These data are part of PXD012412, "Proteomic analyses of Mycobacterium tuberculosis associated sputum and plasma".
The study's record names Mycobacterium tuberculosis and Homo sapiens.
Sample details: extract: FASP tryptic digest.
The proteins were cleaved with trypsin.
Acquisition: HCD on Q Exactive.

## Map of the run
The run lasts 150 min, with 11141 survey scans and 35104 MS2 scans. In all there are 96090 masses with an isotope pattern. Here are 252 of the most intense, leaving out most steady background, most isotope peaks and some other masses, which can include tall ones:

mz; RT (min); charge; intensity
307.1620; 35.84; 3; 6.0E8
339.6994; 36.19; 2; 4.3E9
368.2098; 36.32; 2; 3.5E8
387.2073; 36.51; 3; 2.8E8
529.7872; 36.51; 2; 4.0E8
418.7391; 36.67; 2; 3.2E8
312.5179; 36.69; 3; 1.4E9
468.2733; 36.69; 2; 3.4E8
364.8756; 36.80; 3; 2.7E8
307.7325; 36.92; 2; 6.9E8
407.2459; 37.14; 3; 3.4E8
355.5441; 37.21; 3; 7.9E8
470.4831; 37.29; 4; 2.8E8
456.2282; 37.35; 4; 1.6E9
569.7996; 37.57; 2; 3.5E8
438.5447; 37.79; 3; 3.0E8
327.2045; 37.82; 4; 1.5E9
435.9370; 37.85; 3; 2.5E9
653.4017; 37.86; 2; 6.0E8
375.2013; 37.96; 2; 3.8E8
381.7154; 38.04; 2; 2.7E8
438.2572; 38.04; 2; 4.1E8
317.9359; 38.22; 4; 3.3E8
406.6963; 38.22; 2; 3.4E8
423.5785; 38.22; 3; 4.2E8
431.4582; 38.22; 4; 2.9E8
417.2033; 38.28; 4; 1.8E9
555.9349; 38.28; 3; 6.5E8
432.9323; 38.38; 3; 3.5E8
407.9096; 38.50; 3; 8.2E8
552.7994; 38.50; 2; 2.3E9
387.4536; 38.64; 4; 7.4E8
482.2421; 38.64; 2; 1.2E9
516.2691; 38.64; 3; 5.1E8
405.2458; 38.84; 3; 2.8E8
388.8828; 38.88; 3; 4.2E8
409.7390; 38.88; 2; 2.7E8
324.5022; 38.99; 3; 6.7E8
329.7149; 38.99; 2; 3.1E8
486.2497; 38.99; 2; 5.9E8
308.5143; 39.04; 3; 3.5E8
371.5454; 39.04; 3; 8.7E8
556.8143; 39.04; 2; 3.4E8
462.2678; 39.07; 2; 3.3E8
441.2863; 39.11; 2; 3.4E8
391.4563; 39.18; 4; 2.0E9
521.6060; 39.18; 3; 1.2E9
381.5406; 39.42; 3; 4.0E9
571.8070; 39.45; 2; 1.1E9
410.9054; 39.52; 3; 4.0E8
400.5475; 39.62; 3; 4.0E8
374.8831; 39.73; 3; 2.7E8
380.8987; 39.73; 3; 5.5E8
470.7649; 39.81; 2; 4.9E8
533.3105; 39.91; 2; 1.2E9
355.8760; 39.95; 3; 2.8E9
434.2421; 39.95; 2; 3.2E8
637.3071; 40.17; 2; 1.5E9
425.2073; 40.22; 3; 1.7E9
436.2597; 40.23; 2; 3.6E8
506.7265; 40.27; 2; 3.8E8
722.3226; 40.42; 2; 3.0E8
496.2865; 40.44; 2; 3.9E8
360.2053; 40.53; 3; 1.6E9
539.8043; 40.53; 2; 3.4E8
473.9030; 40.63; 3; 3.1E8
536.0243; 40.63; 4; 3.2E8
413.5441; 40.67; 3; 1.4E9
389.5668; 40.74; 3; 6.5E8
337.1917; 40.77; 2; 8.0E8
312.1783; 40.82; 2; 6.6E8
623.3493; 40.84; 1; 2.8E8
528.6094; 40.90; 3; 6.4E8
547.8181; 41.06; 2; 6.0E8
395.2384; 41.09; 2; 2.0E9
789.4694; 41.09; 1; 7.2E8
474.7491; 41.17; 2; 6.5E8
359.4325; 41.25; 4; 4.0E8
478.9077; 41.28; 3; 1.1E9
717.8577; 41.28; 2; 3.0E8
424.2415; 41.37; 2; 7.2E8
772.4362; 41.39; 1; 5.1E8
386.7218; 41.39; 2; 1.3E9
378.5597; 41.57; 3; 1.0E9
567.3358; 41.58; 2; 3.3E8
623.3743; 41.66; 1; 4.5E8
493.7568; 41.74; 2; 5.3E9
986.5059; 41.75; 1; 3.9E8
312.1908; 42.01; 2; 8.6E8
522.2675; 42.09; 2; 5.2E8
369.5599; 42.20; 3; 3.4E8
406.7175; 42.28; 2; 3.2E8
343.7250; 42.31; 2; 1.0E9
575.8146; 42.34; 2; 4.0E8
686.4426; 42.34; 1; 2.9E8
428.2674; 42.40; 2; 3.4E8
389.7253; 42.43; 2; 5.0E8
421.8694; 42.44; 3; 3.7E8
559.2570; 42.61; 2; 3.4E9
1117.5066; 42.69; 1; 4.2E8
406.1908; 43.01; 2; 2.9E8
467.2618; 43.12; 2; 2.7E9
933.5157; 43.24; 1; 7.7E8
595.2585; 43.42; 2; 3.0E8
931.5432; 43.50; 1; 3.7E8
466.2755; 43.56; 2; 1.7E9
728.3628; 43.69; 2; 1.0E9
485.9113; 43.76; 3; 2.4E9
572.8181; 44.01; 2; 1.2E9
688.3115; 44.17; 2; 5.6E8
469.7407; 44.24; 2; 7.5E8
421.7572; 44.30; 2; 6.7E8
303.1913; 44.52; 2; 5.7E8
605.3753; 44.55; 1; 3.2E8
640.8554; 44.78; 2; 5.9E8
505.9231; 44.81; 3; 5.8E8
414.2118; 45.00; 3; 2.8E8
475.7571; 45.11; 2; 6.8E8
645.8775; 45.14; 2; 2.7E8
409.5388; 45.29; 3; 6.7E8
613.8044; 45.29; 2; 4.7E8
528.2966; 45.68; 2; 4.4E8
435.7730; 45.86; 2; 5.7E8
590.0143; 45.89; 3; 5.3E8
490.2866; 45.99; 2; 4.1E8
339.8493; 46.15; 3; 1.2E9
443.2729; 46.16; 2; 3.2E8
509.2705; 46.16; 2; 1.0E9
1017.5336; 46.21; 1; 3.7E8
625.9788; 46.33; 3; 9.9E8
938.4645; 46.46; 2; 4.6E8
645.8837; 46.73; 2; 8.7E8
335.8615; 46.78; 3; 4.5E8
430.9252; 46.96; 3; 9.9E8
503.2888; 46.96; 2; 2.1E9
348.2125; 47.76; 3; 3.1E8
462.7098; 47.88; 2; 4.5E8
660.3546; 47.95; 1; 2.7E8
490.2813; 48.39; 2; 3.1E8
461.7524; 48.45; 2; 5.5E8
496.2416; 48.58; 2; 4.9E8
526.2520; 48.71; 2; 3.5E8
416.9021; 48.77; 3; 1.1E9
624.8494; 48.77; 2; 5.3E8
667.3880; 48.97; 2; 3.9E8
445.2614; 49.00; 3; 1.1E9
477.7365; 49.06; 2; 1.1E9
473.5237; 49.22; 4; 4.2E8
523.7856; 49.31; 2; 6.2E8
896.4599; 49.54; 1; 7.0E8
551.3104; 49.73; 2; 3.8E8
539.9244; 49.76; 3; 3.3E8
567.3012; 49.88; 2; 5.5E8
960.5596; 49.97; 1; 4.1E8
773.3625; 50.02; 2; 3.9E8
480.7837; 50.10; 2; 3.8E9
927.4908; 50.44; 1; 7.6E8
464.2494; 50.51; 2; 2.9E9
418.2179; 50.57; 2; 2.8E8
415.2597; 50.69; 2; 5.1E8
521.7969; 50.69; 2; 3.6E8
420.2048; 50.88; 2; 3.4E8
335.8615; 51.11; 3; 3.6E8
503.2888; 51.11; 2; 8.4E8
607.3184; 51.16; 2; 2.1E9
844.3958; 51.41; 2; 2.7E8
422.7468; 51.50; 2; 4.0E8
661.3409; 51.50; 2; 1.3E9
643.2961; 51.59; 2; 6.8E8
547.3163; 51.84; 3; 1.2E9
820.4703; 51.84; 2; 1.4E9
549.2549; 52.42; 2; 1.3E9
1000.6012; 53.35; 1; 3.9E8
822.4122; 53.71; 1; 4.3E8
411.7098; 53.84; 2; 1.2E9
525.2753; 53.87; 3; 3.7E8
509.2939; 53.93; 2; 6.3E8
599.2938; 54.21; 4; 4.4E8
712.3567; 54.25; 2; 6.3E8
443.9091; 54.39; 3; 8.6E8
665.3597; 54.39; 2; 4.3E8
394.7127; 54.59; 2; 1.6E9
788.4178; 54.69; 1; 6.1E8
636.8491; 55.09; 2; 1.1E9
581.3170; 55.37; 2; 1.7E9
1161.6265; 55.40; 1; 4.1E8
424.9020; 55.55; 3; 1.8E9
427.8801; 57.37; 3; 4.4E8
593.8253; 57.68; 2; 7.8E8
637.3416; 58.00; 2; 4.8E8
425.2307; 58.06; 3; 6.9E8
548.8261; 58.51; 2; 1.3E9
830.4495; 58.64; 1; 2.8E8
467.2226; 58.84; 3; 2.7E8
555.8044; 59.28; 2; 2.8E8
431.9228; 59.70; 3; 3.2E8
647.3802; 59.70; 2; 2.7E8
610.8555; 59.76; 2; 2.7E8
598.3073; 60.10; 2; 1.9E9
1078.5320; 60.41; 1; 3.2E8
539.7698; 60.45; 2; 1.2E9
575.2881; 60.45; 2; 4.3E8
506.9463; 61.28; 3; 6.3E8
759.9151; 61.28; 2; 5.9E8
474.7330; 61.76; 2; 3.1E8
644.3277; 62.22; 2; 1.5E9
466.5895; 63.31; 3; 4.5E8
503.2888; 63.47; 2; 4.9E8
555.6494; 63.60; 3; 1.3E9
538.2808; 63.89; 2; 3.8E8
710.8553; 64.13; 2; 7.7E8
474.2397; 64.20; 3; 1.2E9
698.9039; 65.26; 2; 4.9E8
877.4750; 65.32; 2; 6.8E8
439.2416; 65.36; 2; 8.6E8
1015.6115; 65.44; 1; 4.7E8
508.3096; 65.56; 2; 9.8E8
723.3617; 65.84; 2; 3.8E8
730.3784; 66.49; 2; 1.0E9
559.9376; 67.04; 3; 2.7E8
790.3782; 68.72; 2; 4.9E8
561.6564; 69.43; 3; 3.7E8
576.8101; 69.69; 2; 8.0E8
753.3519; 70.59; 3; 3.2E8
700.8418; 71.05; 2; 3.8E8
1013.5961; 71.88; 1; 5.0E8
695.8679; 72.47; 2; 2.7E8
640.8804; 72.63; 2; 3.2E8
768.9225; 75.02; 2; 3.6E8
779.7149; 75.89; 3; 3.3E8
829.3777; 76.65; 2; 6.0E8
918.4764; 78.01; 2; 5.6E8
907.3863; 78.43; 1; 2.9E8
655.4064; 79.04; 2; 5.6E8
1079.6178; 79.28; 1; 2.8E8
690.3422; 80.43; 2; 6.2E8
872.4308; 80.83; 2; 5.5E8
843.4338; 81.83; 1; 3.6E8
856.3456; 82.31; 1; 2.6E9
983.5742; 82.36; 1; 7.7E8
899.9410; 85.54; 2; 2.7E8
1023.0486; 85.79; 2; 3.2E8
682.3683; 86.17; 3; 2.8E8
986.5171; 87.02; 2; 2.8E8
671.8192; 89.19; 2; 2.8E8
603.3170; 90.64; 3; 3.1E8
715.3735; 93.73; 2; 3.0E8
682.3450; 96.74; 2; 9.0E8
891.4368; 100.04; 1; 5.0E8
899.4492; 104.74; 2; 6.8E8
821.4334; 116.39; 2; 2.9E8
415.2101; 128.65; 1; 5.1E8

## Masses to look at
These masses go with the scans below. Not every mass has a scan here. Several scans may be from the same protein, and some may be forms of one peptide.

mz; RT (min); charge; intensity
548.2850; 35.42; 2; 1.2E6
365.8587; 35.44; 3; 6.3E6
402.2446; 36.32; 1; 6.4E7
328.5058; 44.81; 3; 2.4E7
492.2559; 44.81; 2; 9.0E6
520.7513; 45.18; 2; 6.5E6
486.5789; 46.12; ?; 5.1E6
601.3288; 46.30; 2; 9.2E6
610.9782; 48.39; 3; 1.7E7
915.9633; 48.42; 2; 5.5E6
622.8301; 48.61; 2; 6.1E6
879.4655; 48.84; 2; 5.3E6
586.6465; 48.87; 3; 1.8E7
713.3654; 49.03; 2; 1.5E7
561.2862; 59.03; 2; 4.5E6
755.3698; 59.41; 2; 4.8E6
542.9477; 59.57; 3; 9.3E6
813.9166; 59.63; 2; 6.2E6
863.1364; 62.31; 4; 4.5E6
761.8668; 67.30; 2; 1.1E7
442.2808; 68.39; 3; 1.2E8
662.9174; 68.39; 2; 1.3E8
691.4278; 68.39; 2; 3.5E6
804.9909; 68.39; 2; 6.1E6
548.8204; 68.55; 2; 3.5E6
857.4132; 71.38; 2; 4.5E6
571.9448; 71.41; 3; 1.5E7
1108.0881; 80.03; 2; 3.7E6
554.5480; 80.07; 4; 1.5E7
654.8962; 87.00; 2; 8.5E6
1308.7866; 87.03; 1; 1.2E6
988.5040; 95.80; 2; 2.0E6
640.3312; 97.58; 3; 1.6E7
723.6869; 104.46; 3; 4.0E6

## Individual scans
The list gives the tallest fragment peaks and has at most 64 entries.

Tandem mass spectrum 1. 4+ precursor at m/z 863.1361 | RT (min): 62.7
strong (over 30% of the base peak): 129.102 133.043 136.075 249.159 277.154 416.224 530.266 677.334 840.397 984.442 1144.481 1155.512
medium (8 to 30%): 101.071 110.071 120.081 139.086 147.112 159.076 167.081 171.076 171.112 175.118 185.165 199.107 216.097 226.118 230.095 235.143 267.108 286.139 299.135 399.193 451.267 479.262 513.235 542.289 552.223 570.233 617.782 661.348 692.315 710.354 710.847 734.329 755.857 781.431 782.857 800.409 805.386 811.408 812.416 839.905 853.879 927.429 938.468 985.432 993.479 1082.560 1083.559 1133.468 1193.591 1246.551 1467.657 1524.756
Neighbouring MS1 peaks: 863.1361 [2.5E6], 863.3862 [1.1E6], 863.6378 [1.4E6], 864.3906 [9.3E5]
What each peak is: y1 = 175.118, y4 = 416.224, y5 = 530.266, y6 = 677.334, y7 = 840.397, y8 = 927.429, y9 = 984.442, y10 = 1144.481, b2 = 277.154, b6 = 661.348, b9 = 1082.560, y4-NH3 = 399.193, y5-NH3 = 513.235, a2 = 249.159, internal-SA = 159.076, internal-AV = 171.112, internal-SAG = 216.097, internal-VDA = 286.139, imm(H) = 110.071, imm(F) = 120.081, imm(C(cam)) = 133.043, imm(Y) = 136.075
Hits:
- IYVDAVINH[Carbamidomethyl]MC[Carbamidomethyl]GNAVSAGTSSTC[Carbamidomethyl]GSYFNPGSR	long shot, 35%

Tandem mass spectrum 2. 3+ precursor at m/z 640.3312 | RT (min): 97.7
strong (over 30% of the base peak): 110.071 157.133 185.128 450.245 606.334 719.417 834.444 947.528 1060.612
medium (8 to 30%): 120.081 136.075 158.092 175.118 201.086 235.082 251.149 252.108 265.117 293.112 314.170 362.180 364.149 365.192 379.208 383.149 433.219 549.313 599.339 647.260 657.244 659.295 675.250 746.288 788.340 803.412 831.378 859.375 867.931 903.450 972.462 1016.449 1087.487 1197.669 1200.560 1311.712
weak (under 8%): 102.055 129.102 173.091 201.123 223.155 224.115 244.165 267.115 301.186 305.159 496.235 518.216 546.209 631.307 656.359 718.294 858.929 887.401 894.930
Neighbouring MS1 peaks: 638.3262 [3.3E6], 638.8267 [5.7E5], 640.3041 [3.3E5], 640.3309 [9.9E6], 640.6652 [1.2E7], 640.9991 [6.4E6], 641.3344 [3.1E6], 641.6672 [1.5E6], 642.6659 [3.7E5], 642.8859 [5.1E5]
What each peak is: y1 = 175.118, y3 = 379.208, y4 = 450.245, y5 = 549.313, y6 = 606.334, y7 = 719.417, y8 = 834.444, y9 = 947.528, y10 = 1060.612, y11 = 1197.669, y11^2+ = 599.339, y12 = 1311.712, y12^2+ = 656.359, y14^2+ = 803.412, y15^2+ = 867.931, y16^2+ = 903.450, b2 = 185.128, b3 = 314.170, b7 = 859.375, b8 = 972.462, b10 = 1200.560, y1-NH3 = 158.092, y2-NH3 = 305.159, y3-NH3 = 362.180, y4-NH3 = 433.219, y15-H2O^2+ = 858.929, y16-NH3^2+ = 894.930, a2 = 157.133, a7 = 831.378, internal-AE-CO = 173.091, internal-AE = 201.086, internal-HL-CO = 223.155, internal-NH-CO = 224.115, internal-HL = 251.149, internal-NH = 252.108, internal-EY-CO = 265.117, internal-EY = 293.112, internal-AEY = 364.149, internal-NHL = 365.192, internal-MNH = 383.149, internal-MNHL = 496.235, internal-YMNH = 546.209, imm(E) = 102.055, imm(H) = 110.071, imm(F) = 120.081, imm(Y) = 136.075
Hits:
- IAEYMNHLIDIGVAGFR	near certain, 99%

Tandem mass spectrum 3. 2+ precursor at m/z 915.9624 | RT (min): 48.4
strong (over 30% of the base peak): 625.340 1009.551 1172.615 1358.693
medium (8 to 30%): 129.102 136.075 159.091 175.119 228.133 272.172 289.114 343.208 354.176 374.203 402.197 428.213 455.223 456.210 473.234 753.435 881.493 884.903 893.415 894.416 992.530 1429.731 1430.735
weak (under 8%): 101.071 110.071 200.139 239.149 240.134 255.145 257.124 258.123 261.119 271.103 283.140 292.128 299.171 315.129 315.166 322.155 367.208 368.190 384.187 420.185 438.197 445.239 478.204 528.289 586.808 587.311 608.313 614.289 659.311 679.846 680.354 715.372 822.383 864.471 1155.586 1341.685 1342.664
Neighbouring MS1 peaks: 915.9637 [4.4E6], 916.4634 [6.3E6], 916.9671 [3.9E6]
What each peak is: y1 = 175.119, y2 = 272.172, y3 = 343.208, y5 = 528.289, y6 = 625.340, y7 = 753.435, y8 = 881.493, y9 = 1009.551, y10 = 1172.615, y10^2+ = 586.808, y11 = 1358.693, y11^2+ = 679.846, y12 = 1429.731, y12^2+ = 715.372, b3 = 289.114, b4 = 402.197, b5 = 473.234, b6 = 659.311, b7 = 822.383, y2-NH3 = 255.145, y6-NH3 = 608.313, y8-NH3 = 864.471, y9-NH3 = 992.530, y10-NH3 = 1155.586, b3-H2O = 271.103, b4-H2O = 384.187, b5-H2O = 455.223, b5-NH3 = 456.210, a3 = 261.119, a4 = 374.203, a5 = 445.239, internal-NL-CO = 200.139, internal-NL = 228.133, internal-QQ = 257.124, internal-AW = 258.123, internal-PGQ = 283.140, internal-YQ = 292.128, internal-NLA = 299.171, internal-SNL = 315.166, internal-PGQA = 354.176, internal-YQQ = 420.185, internal-WYQ = 478.204, imm(Q) = 101.071, imm(Y) = 136.075, imm(W) = 159.091, y10^2+ isotope = 587.311, y11^2+ isotope = 680.354, y12 isotope = 1430.735
Hits:
- SSNLAWYQQKPGQAPR	near certain, 99%

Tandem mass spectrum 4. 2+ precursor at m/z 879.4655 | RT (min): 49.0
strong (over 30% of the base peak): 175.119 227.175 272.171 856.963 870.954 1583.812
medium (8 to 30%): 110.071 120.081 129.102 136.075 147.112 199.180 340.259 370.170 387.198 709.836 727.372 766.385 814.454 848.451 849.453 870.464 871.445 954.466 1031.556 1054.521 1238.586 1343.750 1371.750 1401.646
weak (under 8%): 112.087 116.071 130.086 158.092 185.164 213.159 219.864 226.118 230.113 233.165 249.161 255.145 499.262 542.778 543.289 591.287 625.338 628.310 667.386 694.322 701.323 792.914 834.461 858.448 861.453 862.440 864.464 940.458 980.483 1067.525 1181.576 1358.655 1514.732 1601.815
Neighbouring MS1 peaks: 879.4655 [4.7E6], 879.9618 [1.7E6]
What each peak is: y1 = 175.119, y3 = 387.198, y5 = 543.289, y7 = 727.372, y9^2+ = 499.262, y10^2+ = 542.778, y12^2+ = 628.310, y13^2+ = 709.836, y14^2+ = 766.385, b2 = 227.175, b3 = 340.259, b9 = 1031.556, b15 = 1583.812, y1-NH3 = 158.092, y3-NH3 = 370.170, y9-NH3 = 980.483, y10-NH3 = 1067.525, y11-NH3 = 1181.576, y11-NH3^2+ = 591.287, y12-NH3 = 1238.586, y13-NH3 = 1401.646, y13-NH3^2+ = 701.323, y14-NH3 = 1514.732, a2 = 199.180, precursor-H2O^2+ = 870.464, precursor-NH3^2+ = 870.954, imm(R-NH3) = 112.087, imm(Y) = 136.075
Hits:
- LLIYGNSNRPSGVPDR	near certain, 99%

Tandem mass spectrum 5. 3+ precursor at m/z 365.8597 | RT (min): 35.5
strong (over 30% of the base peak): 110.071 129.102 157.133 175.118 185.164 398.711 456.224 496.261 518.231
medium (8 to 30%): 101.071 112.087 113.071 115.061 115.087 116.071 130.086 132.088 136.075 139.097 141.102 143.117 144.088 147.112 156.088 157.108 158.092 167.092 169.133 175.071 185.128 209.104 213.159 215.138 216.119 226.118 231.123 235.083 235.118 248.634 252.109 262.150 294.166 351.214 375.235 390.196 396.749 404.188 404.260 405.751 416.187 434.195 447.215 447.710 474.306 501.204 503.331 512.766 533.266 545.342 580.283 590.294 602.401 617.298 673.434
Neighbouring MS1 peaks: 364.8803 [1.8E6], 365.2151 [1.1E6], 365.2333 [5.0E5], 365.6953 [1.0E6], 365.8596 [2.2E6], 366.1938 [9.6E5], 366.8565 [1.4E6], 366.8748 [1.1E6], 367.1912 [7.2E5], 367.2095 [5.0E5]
What each peak is: y1 = 175.118, y2 = 262.150, y4 = 496.261, y4^2+ = 248.634, y7^2+ = 398.711, y8^2+ = 456.224, y9^2+ = 512.766, b2 = 185.128, y1-H2O = 157.108, y1-NH3 = 158.092, y7-NH3^2+ = 390.196, y8-H2O^2+ = 447.215, y8-NH3^2+ = 447.710, a2 = 157.133, internal-PH = 235.118, internal-DSGR = 416.187, imm(H) = 110.071, imm(R-NH3) = 112.087
Hits:
- ALDSGRPHSR	near certain, 99%

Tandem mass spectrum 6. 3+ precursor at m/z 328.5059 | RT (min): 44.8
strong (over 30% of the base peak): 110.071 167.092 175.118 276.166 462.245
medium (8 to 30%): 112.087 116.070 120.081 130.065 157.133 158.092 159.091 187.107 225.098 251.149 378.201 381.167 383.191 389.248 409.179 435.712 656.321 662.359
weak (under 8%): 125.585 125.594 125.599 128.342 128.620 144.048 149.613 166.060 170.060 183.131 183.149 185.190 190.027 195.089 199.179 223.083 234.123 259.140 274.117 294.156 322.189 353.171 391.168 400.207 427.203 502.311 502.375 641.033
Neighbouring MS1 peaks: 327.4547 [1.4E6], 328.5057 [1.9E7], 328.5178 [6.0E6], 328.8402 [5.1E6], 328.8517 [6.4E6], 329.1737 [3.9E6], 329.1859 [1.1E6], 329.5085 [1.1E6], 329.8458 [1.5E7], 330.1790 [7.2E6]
What each peak is: y1 = 175.118, y2 = 276.166, y3 = 462.245, y4 = 656.321, y5^2+ = 378.201, y6^2+ = 435.712, y1-NH3 = 158.092, y2-NH3 = 259.140, y6-NH3^2+ = 427.203, internal-VH[Carbamidomethyl] = 294.156, internal-H[Carbamidomethyl]W-CO = 353.171, internal-H[Carbamidomethyl]W = 381.167, internal-DVH[Carbamidomethyl] = 409.179, imm(H) = 110.071, imm(R-NH3) = 112.087, imm(W) = 159.091
Hits:
- IDVH[Carbamidomethyl]WTR	very likely, 90%

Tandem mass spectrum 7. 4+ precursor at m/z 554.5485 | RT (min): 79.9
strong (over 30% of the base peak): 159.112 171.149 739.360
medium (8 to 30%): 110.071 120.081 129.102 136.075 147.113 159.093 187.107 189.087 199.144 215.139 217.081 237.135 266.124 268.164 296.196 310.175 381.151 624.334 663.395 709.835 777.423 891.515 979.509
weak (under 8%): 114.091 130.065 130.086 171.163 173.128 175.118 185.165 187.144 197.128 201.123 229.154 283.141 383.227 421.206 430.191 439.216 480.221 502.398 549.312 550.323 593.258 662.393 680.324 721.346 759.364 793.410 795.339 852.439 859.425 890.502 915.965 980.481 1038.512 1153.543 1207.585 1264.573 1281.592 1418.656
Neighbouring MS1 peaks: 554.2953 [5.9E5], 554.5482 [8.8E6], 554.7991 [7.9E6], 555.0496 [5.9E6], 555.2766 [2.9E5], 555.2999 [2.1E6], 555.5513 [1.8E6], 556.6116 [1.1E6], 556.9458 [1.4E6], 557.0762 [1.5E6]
What each peak is: y1 = 147.113, y2 = 310.175, y3 = 439.216, y5 = 624.334, y6 = 739.360, y7 = 852.439, y8 = 1038.512, y9 = 1153.543, y10 = 1281.592, y11 = 1418.656, y11^2+ = 709.835, y12^2+ = 759.364, y14^2+ = 859.425, y15^2+ = 915.965, b2 = 199.144, y1-H2O = 129.102, y1-NH3 = 130.086, y3-H2O = 421.206, y6-H2O = 721.346, y10-NH3 = 1264.573, b3-H2O = 268.164, a2 = 171.149, internal-VS-CO = 159.112, internal-TV-CO = 173.128, internal-VS = 187.107, internal-LT-CO = 187.144, internal-LT-H2O = 197.128, internal-TV = 201.123, internal-LT = 215.139, internal-VH = 237.135, internal-HQ = 266.124, internal-HQD = 381.151, internal-N[Deamidated]GKE = 430.191, internal-VHQD = 480.221, imm(H) = 110.071, imm(Y) = 136.075, imm(W) = 159.093
Hits:
- VVSVLTVVHQDWLN[Deamidated]GKEYK	near certain, 99%

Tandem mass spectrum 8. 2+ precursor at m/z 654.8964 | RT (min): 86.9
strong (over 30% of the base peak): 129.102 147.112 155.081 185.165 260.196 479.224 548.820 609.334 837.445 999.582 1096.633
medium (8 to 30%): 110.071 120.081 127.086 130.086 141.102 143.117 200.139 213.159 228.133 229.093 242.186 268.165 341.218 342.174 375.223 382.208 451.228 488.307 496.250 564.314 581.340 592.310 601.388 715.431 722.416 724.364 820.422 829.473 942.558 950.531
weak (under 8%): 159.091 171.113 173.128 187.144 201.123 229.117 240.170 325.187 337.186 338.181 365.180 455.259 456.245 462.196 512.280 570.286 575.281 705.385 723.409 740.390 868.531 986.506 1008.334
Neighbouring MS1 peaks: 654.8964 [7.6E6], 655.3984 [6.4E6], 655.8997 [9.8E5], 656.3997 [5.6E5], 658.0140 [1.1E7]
What each peak is: y1 = 147.112, y2 = 260.196, y3 = 375.223, y4 = 488.307, y5 = 601.388, y6 = 715.431, y7 = 829.473, y8 = 942.558, y9 = 999.582, y10 = 1096.633, y10^2+ = 548.820, b2 = 213.159, y1-H2O = 129.102, y1-NH3 = 130.086, y2-H2O = 242.186, a2 = 185.165, internal-PG-CO = 127.086, internal-GL-CO = 143.117, internal-PG = 155.081, internal-GL = 171.113, internal-LN-CO = 200.139, internal-ID-CO = 201.123, internal-LN = 228.133, internal-NN = 229.093, internal-ID = 229.117, internal-IPG = 268.165, internal-NII = 341.218, internal-LNN = 342.174, internal-PGLN = 382.208, internal-LNNI = 455.259, internal-NIID = 456.245, internal-PGLNN = 496.250, internal-PGLNNI = 609.334
Hits:
- VIPGLNNIIDIK	near certain, 99%

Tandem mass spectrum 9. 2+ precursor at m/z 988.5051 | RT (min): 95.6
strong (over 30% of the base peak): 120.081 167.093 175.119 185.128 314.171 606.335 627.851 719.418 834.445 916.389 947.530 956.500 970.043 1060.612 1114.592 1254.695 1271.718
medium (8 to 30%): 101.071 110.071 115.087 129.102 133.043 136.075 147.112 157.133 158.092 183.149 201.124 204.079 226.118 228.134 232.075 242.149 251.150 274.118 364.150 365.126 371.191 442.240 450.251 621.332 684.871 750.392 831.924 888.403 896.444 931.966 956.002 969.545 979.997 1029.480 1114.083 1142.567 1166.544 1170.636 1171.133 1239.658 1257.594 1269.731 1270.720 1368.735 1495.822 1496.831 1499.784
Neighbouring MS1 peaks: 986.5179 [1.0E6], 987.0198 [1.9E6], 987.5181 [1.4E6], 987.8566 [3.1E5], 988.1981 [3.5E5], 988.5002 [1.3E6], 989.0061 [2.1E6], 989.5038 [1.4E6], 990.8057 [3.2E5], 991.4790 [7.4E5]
Compared with scan 2, this peptide measures about 57.02 Da heavier. The peaks in common include that scan's b2, b3, y1, y6, y7, y8, y9 and y10. Moved by the same mass, divided by the ion's charge: scan 2's b7 to 916.389, b8 to 1029.480, b10 to 1257.594, y11 to 1254.695, y11^2+ to 627.851.
What each peak is: y1 = 175.119, y6 = 606.335, y7 = 719.418, y8 = 834.445, y9 = 947.530, y10 = 1060.612, y11 = 1254.695, y11^2+ = 627.851, y12 = 1368.735, y12^2+ = 684.871, y13 = 1499.784, y13^2+ = 750.392, y14^2+ = 831.924, y15^2+ = 896.444, y16^2+ = 931.966, b2 = 185.128, b3 = 314.171, b7 = 916.389, b8 = 1029.480, b9 = 1142.567, b10 = 1257.594, y1-NH3 = 158.092, a2 = 157.133, a7 = 888.403, precursor-NH3^2+ = 979.997, internal-GVA = 228.134, internal-AEY = 364.150, imm(H) = 110.071, imm(F) = 120.081, imm(Y) = 136.075
Hits:
- IAEYMNH[Carbamidomethyl]LIDIGVAGFR	very likely, 90%

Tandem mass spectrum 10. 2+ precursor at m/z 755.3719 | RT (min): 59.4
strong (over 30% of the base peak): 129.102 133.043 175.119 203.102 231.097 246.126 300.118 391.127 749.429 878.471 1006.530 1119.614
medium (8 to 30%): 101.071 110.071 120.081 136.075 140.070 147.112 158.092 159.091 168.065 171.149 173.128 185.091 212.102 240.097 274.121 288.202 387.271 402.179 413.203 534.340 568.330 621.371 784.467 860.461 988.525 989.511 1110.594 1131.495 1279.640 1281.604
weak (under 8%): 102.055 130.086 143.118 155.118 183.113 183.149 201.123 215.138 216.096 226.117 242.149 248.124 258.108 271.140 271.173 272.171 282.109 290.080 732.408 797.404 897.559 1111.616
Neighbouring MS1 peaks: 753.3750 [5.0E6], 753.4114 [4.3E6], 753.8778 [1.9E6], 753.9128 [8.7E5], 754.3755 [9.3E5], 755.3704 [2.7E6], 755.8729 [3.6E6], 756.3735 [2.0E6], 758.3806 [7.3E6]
What each peak is: y1 = 175.119, y2 = 288.202, y3 = 387.271, y4 = 534.340, y5 = 621.371, y6 = 749.429, y7 = 878.471, y8 = 1006.530, y9 = 1119.614, y10 = 1279.640, b2 = 231.097, b3 = 391.127, y1-NH3 = 158.092, y2-NH3 = 271.173, y6-NH3 = 732.408, y7-H2O = 860.461, y8-H2O = 988.525, y8-NH3 = 989.511, a2 = 203.102, internal-QS = 216.096, internal-QE-H2O = 240.097, internal-IQ = 242.149, internal-C[Carbamidomethyl]I-CO = 246.126, internal-QE = 258.108, internal-C[Carbamidomethyl]I = 274.121, internal-EC[Carbamidomethyl] = 290.080, internal-C[Carbamidomethyl]IQ = 402.179, imm(Q) = 101.071, imm(E) = 102.055, imm(F) = 120.081, imm(C(cam)) = 133.043
Hits:
- TEC[Carbamidomethyl]IQEQSFVIR	near certain, 99%

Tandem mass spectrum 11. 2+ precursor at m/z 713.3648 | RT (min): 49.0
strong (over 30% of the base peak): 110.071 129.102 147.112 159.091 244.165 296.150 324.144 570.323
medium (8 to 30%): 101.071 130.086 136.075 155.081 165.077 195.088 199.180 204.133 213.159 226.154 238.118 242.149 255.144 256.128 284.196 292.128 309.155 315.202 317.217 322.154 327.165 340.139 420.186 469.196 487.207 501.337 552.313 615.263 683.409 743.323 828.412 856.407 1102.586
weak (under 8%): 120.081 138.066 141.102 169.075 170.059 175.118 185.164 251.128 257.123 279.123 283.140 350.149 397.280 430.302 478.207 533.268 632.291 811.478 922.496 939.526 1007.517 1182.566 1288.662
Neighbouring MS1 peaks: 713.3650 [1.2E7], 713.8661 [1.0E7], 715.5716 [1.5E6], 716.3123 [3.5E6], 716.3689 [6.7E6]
What each peak is: y1 = 147.112, y2 = 244.165, y3 = 315.202, y6 = 570.323, y7 = 683.409, y9 = 939.526, y10 = 1102.586, y11 = 1288.662, b2 = 324.144, b3 = 487.207, b4 = 615.263, b5 = 743.323, b6 = 856.407, b10 = 1182.566, y1-H2O = 129.102, y1-NH3 = 130.086, y2-H2O = 226.154, y6-H2O = 552.313, y9-NH3 = 922.496, b3-H2O = 469.196, a2 = 296.150, a6 = 828.412, internal-PG = 155.081, internal-PGT-H2O = 238.118, internal-QL = 242.149, internal-PGT = 256.128, internal-QQ = 257.123, internal-YQ = 292.128, internal-WY-CO = 322.154, internal-PGTA = 327.165, internal-WY = 350.149, internal-YQQ = 420.186, internal-WYQ = 478.207, internal-YQQL = 533.268, imm(Q) = 101.071, imm(H) = 110.071, imm(Y) = 136.075, imm(W) = 159.091
Hits:
- HWYQQLPGTAPK	near certain, 99%

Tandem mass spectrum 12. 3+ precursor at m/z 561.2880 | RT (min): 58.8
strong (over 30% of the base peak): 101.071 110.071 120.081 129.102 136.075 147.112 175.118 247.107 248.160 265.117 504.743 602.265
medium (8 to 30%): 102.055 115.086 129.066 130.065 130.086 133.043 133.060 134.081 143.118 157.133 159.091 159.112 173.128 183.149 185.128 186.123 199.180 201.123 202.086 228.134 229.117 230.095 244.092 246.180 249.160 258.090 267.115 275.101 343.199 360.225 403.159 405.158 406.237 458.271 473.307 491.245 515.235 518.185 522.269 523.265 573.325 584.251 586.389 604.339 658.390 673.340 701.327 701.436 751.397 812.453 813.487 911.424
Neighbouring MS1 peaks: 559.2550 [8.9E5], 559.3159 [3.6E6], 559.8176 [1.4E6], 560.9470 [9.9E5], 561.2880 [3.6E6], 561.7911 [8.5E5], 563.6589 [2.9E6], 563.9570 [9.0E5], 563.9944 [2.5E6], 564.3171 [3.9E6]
What each peak is: y1 = 175.118, y4 = 522.269, b4 = 515.235, b5 = 602.265, y4-CH4SO = 458.271, y6-CH4SO = 658.390, b5-H2O = 584.251, imm(Q) = 101.071, imm(W) = 159.091
Hits:
- RGWDSVQQSITM[Oxidation]VR via the M+3 peak	toss-up, 55%

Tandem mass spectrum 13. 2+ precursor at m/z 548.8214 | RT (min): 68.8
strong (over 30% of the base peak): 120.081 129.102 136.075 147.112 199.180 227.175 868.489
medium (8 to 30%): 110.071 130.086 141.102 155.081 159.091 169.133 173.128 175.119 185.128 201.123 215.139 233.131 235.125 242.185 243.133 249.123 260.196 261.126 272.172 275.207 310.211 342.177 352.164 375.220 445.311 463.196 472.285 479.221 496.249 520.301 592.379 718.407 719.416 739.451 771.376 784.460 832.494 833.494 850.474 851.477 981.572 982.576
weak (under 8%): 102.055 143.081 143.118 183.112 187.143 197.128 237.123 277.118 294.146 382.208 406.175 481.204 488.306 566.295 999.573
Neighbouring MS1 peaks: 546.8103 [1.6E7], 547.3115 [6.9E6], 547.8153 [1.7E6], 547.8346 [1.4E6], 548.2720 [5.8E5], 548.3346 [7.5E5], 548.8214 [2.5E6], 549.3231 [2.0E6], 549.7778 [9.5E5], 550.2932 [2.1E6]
Against scan 8, the neutral mass is about 212.15 Da lighter. Recurring here: scan 8's y1, y2, y3, y4 and y9.
What each peak is: y1 = 147.112, y2 = 260.196, y3 = 375.220, y4 = 488.306, y9 = 999.573, b2 = 155.081, b4 = 382.208, b5 = 496.249, y1-H2O = 129.102, y1-NH3 = 130.086, y2-H2O = 242.185, y9-H2O = 981.572, b5-NH3 = 479.221
Hits:
- PGLNNIIDIK	near certain, 99%

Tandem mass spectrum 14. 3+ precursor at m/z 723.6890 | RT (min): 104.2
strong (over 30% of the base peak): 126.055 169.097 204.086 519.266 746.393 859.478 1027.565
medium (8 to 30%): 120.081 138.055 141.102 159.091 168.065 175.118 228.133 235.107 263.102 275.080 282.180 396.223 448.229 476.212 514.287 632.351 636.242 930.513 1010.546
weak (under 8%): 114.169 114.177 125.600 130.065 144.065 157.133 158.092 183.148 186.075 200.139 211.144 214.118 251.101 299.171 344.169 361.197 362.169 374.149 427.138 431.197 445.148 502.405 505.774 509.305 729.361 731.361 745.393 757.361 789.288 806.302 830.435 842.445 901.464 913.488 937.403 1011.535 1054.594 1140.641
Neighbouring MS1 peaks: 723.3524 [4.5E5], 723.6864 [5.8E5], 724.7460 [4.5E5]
What each peak is: none
Hits: none found

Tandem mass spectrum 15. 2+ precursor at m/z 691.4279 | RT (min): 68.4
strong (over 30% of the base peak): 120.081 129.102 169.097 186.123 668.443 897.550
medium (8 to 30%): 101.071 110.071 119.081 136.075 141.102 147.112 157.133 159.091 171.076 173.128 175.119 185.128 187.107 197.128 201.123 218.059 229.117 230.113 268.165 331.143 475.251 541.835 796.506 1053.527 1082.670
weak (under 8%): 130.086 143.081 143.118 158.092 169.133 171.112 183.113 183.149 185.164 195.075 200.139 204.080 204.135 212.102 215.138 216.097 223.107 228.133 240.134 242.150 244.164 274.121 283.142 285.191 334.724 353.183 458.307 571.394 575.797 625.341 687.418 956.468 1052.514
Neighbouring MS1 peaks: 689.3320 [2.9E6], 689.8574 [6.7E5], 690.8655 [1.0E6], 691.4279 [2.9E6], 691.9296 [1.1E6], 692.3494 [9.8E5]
What each peak is: y1 = 175.119, y4 = 458.307, y6 = 687.418, y8 = 897.550, y9 = 1082.670, y9^2+ = 541.835, b2 = 201.123, y1-NH3 = 158.092, b2-H2O = 183.113, a2 = 173.128, imm(Q) = 101.071
Hits:
- SLVK[Carbamidomethyl]PITQLLGR	very likely, 90%

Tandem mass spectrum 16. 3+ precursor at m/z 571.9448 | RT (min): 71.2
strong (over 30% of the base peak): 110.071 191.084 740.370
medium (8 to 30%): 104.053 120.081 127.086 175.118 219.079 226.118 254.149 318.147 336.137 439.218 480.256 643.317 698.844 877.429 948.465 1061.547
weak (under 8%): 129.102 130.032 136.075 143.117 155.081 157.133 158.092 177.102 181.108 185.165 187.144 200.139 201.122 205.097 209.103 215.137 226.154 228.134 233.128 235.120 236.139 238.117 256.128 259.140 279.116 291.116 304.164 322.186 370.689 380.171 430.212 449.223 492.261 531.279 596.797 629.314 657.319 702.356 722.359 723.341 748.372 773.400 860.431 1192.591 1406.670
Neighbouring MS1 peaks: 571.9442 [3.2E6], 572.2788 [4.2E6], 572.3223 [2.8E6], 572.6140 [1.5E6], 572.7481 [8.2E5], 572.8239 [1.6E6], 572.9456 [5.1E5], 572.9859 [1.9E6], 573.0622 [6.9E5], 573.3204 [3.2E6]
What each peak is: y1 = 175.118, y4 = 480.256, y5 = 643.317, y6 = 740.370, y6^2+ = 370.689, y7 = 877.429, y7^2+ = 439.218, y8 = 948.465, y9 = 1061.547, y9^2+ = 531.279, y10 = 1192.591, y10^2+ = 596.797, y12^2+ = 698.844, y13^2+ = 748.372, b2 = 219.079, b3 = 318.147, y1-NH3 = 158.092, y2-NH3 = 259.140, y6-H2O = 722.359, y6-NH3 = 723.341, y7-H2O^2+ = 430.212, b2-CH4SO = 155.081, b3-CH4SO = 254.149, b8-CH4SO = 773.400, a2 = 191.084, internal-GF-CO = 177.102, internal-AH-CO = 181.108, internal-GF = 205.097, internal-AH = 209.103, internal-AVG = 228.134, internal-HP = 235.120, internal-FM = 279.116, internal-VGF = 304.164, internal-LAH = 322.186, internal-GFM = 336.137, internal-GFML = 449.223, imm(M) = 104.053, imm(H) = 110.071, imm(F) = 120.081, imm(Y) = 136.075
Hits:
- M[Oxidation]AVGFMLAHPYGFTR	near certain, 99%

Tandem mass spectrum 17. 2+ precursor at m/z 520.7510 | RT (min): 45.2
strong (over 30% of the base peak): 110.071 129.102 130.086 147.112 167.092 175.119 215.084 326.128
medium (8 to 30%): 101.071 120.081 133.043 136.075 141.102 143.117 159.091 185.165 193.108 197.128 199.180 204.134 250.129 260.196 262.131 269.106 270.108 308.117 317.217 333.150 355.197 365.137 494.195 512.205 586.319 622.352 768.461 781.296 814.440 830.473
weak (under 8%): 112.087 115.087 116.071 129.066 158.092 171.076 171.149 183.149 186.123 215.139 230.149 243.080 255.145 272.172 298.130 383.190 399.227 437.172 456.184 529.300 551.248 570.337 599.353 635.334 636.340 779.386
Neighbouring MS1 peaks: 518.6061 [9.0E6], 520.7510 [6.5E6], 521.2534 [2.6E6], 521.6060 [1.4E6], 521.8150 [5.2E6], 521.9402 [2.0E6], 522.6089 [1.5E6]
What each peak is: y1 = 147.112, y2 = 260.196, y5 = 529.300, b2 = 326.128, b3 = 512.205, b6 = 781.296, y1-H2O = 129.102, y1-NH3 = 130.086, b2-H2O = 308.117, b3-H2O = 494.195, a1 = 167.092, a2 = 298.130, internal-PGD = 270.108, internal-PGDI = 383.190, internal-WPGD = 456.184, imm(H) = 110.071, imm(W) = 159.091
Hits:
- H[Carbamidomethyl]MWPGDIK	toss-up, 40%
- [Carbamidomethyl]-HMWPGDIK	long shot, 15%
- HM[Carbamidomethyl]WPGDIK	long shot, 5%
Localization is not certain.

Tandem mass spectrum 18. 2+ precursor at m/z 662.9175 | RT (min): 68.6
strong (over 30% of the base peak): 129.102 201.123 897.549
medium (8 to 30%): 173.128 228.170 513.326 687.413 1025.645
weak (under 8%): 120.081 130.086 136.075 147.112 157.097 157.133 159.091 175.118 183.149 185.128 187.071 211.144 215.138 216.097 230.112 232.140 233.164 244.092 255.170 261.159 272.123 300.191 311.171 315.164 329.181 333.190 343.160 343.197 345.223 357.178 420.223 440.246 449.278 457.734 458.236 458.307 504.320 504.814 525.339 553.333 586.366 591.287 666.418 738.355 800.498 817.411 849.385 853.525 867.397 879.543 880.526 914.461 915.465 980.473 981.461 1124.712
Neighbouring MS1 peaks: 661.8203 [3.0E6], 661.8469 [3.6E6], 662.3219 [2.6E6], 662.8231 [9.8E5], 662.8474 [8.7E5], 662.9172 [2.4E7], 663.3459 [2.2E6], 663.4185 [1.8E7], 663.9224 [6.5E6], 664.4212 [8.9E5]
Relative to scan 15, the neutral mass is about 57.02 Da lighter. Recurring here: that scan's b2, y1, y4, y6 and y8. Moved by the same mass, divided by the ion's charge: scan 15's y9 to 1025.645, y9^2+ to 513.326.
What each peak is: y1 = 175.118, y2 = 232.140, y3 = 345.223, y4 = 458.307, y5 = 586.366, y6 = 687.413, y7 = 800.498, y8 = 897.549, y8^2+ = 449.278, y9 = 1025.645, y9^2+ = 513.326, y10 = 1124.712, b2 = 201.123, b3 = 300.191, b5 = 525.339, y8-H2O = 879.543, y8-NH3 = 880.526, y9-H2O^2+ = 504.320, y9-NH3^2+ = 504.814, a2 = 173.128, internal-PI-CO = 183.149, internal-PI = 211.144, internal-IT = 215.138, internal-VK = 228.170, internal-TQ = 230.112, internal-ITQ = 343.197, internal-PITQ = 440.246, internal-PITQL = 553.333, internal-PITQLL = 666.418
Hits:
- SLVKPITQLLGR	near certain, 99%

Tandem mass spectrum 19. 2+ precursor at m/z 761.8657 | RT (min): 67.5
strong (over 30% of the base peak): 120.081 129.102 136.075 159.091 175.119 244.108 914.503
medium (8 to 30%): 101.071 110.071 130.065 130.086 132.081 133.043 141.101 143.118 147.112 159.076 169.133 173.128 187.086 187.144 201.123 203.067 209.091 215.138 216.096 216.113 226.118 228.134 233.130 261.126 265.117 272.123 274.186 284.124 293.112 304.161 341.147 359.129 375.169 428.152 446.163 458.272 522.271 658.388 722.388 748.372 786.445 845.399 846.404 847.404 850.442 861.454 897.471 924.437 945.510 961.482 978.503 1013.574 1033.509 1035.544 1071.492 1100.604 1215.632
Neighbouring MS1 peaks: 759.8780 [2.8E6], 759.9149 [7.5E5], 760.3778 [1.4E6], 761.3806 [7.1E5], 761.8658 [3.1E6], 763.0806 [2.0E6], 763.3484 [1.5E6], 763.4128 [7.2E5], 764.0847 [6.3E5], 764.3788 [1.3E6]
What each peak is: y1 = 175.119, y2 = 274.186, y4 = 522.271, y6 = 722.388, y7 = 850.442, y8 = 978.503, b2 = 244.108, b3 = 359.129, b4 = 446.163, y4-CH4SO = 458.272, y6-CH4SO = 658.388, y7-CH4SO = 786.445, y8-CH4SO = 914.503, y8-NH3 = 961.482, y9-CH4SO = 1013.574, y10-CH4SO = 1100.604, y11-CH4SO = 1215.632, b4-H2O = 428.152, a2 = 216.113, imm(Q) = 101.071, imm(W) = 159.091
Hits:
- GWDSVQQSITM[Oxidation]VR	near certain, 99%

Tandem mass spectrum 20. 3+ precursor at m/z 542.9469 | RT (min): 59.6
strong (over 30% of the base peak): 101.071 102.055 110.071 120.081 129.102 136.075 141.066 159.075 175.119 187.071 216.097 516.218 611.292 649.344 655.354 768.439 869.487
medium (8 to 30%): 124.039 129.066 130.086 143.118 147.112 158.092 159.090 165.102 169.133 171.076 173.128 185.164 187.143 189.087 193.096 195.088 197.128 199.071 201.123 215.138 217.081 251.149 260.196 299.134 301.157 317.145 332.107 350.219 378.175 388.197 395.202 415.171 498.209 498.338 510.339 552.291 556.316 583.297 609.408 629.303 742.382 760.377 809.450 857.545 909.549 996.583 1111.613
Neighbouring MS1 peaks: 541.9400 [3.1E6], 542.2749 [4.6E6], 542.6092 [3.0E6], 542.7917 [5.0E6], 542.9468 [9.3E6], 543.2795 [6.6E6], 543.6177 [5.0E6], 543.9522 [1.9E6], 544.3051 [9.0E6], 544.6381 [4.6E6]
What each peak is: y1 = 147.112, y2 = 260.196, y3^2+ = 187.143, y4 = 510.339, y5 = 609.408, y8 = 909.549, y9 = 996.583, y10 = 1111.613, b2 = 187.071, y1-H2O = 129.102, y1-NH3 = 130.086, a2 = 159.075, imm(E) = 102.055, imm(H) = 110.071
Hits:
- GELSEDSSNVVHLIK	near certain, 99%

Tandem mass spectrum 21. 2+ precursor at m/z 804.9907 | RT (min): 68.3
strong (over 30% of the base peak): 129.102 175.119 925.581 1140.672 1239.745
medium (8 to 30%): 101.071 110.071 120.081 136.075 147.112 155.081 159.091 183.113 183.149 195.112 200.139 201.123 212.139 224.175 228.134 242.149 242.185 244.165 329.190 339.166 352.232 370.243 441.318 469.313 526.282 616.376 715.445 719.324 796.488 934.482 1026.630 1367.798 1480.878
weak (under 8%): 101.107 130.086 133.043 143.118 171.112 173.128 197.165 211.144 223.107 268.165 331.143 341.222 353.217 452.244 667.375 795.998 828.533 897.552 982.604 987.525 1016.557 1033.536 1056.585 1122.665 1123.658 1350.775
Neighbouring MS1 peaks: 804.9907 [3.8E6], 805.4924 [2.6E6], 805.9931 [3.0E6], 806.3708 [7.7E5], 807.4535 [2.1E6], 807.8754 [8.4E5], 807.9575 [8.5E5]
What each peak is: y1 = 175.119, y6 = 616.376, y7 = 715.445, y8 = 828.533, y9 = 925.581, y10 = 1026.630, y11 = 1140.672, y12 = 1239.745, y13 = 1367.798, y14 = 1480.878, b2 = 242.185, b3 = 370.243, b4 = 469.313, y11-H2O = 1122.665, y13-NH3 = 1350.775, b2-H2O = 224.175, b3-H2O = 352.232, b3-NH3 = 353.217, b6-NH3 = 667.375, a1 = 101.107, a4 = 441.318, internal-SL-CO = 173.128, internal-SL-H2O = 183.113, internal-PL-CO = 183.149, internal-QV-CO = 200.139, internal-SL = 201.123, internal-PL = 211.144, internal-QV = 228.134, internal-LQ = 242.149, imm(Q) = 101.071, y11-H2O isotope = 1123.658
Hits:
- KLQVNTPLVGASLLR	near certain, 99%

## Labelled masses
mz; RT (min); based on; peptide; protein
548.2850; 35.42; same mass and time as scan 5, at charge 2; ALDSGRPHSR; ITGAM
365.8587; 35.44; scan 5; ALDSGRPHSR; ITGAM
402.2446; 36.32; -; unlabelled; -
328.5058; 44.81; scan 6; IDVH[Carbamidomethyl]WTR; AZGP1
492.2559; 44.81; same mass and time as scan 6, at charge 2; IDVH[Carbamidomethyl]WTR; AZGP1
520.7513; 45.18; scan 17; H[Carbamidomethyl]MWPGDIK (only a guess); AMY1A (or a close relative), if the peptide is right
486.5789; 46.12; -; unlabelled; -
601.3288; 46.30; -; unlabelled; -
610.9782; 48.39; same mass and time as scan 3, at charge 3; SSNLAWYQQKPGQAPR; IGKV3-15 (or a close relative)
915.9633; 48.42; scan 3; SSNLAWYQQKPGQAPR; IGKV3-15 (or a close relative)
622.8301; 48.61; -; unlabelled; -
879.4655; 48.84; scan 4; LLIYGNSNRPSGVPDR; IGLV1-40
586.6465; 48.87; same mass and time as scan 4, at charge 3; LLIYGNSNRPSGVPDR; IGLV1-40
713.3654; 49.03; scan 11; HWYQQLPGTAPK; IGLV1-40 (or a close relative)
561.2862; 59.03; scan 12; RGWDSVQQSITM[Oxidation]VR via the M+3 peak (uncertain); MCEMP1, if the peptide is right
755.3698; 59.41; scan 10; TEC[Carbamidomethyl]IQEQSFVIR; ITGB2
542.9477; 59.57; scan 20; GELSEDSSNVVHLIK; ITGB2
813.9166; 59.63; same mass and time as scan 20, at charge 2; GELSEDSSNVVHLIK; ITGB2
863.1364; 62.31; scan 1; IYVDAVINH[Carbamidomethyl]MC[Carbamidomethyl]GNAVSAGTSSTC[Carbamidomethyl]GSYFNPGSR (only a guess); AMY1A (or a close relative), if the peptide is right
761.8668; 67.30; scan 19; GWDSVQQSITM[Oxidation]VR; MCEMP1
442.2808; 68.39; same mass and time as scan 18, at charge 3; SLVKPITQLLGR; ITGAM
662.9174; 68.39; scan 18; SLVKPITQLLGR; ITGAM
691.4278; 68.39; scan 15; SLVK[Carbamidomethyl]PITQLLGR; ITGAM
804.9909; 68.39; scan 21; KLQVNTPLVGASLLR; BPIFA1
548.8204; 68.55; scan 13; PGLNNIIDIK; BPIFA1
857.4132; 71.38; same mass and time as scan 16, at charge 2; M[Oxidation]AVGFMLAHPYGFTR; AMY1A (or a close relative)
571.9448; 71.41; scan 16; M[Oxidation]AVGFMLAHPYGFTR; AMY1A (or a close relative)
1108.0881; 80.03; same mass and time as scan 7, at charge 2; VVSVLTVVHQDWLN[Deamidated]GKEYK; IGHG2
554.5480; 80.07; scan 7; VVSVLTVVHQDWLN[Deamidated]GKEYK; IGHG2
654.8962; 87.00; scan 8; VIPGLNNIIDIK; BPIFA1
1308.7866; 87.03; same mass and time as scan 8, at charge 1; VIPGLNNIIDIK; BPIFA1
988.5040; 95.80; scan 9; IAEYMNH[Carbamidomethyl]LIDIGVAGFR; AMY1A (or a close relative)
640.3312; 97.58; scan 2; IAEYMNHLIDIGVAGFR; AMY1A (or a close relative)
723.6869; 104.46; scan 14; unlabelled; -

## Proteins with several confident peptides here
- Scans 2, 9 and 16: 2 peptides of Alpha-amylase 1A (AMY1A, P0DUB6). These scans cover residues 194-210 and 338-352 of its 511 residues. Each could also come from a close relative. Scans 1 and 17 may belong here too.
- Scans 4 and 11: 2 peptides of Immunoglobulin lambda variable 1-40 (IGLV1-40, P01703). These scans cover residues 55-82 of its 118 residues. 1 of the peptides could also come from a close relative.
- Scans 5, 15 and 18: 2 peptides of Integrin alpha-M (ITGAM, P11215). These scans cover residues 213-224 and 679-688 of its 1152 residues.
- Scans 8, 13 and 21: 3 peptides of BPI fold-containing family A member 1 (BPIFA1, Q9NP55). These scans cover residues 98-109 and 138-152 of its 256 residues.
- Scans 10 and 20: 2 peptides of Integrin beta-2 (ITGB2, P05107). These scans cover residues 343-357 and 418-429 of its 769 residues.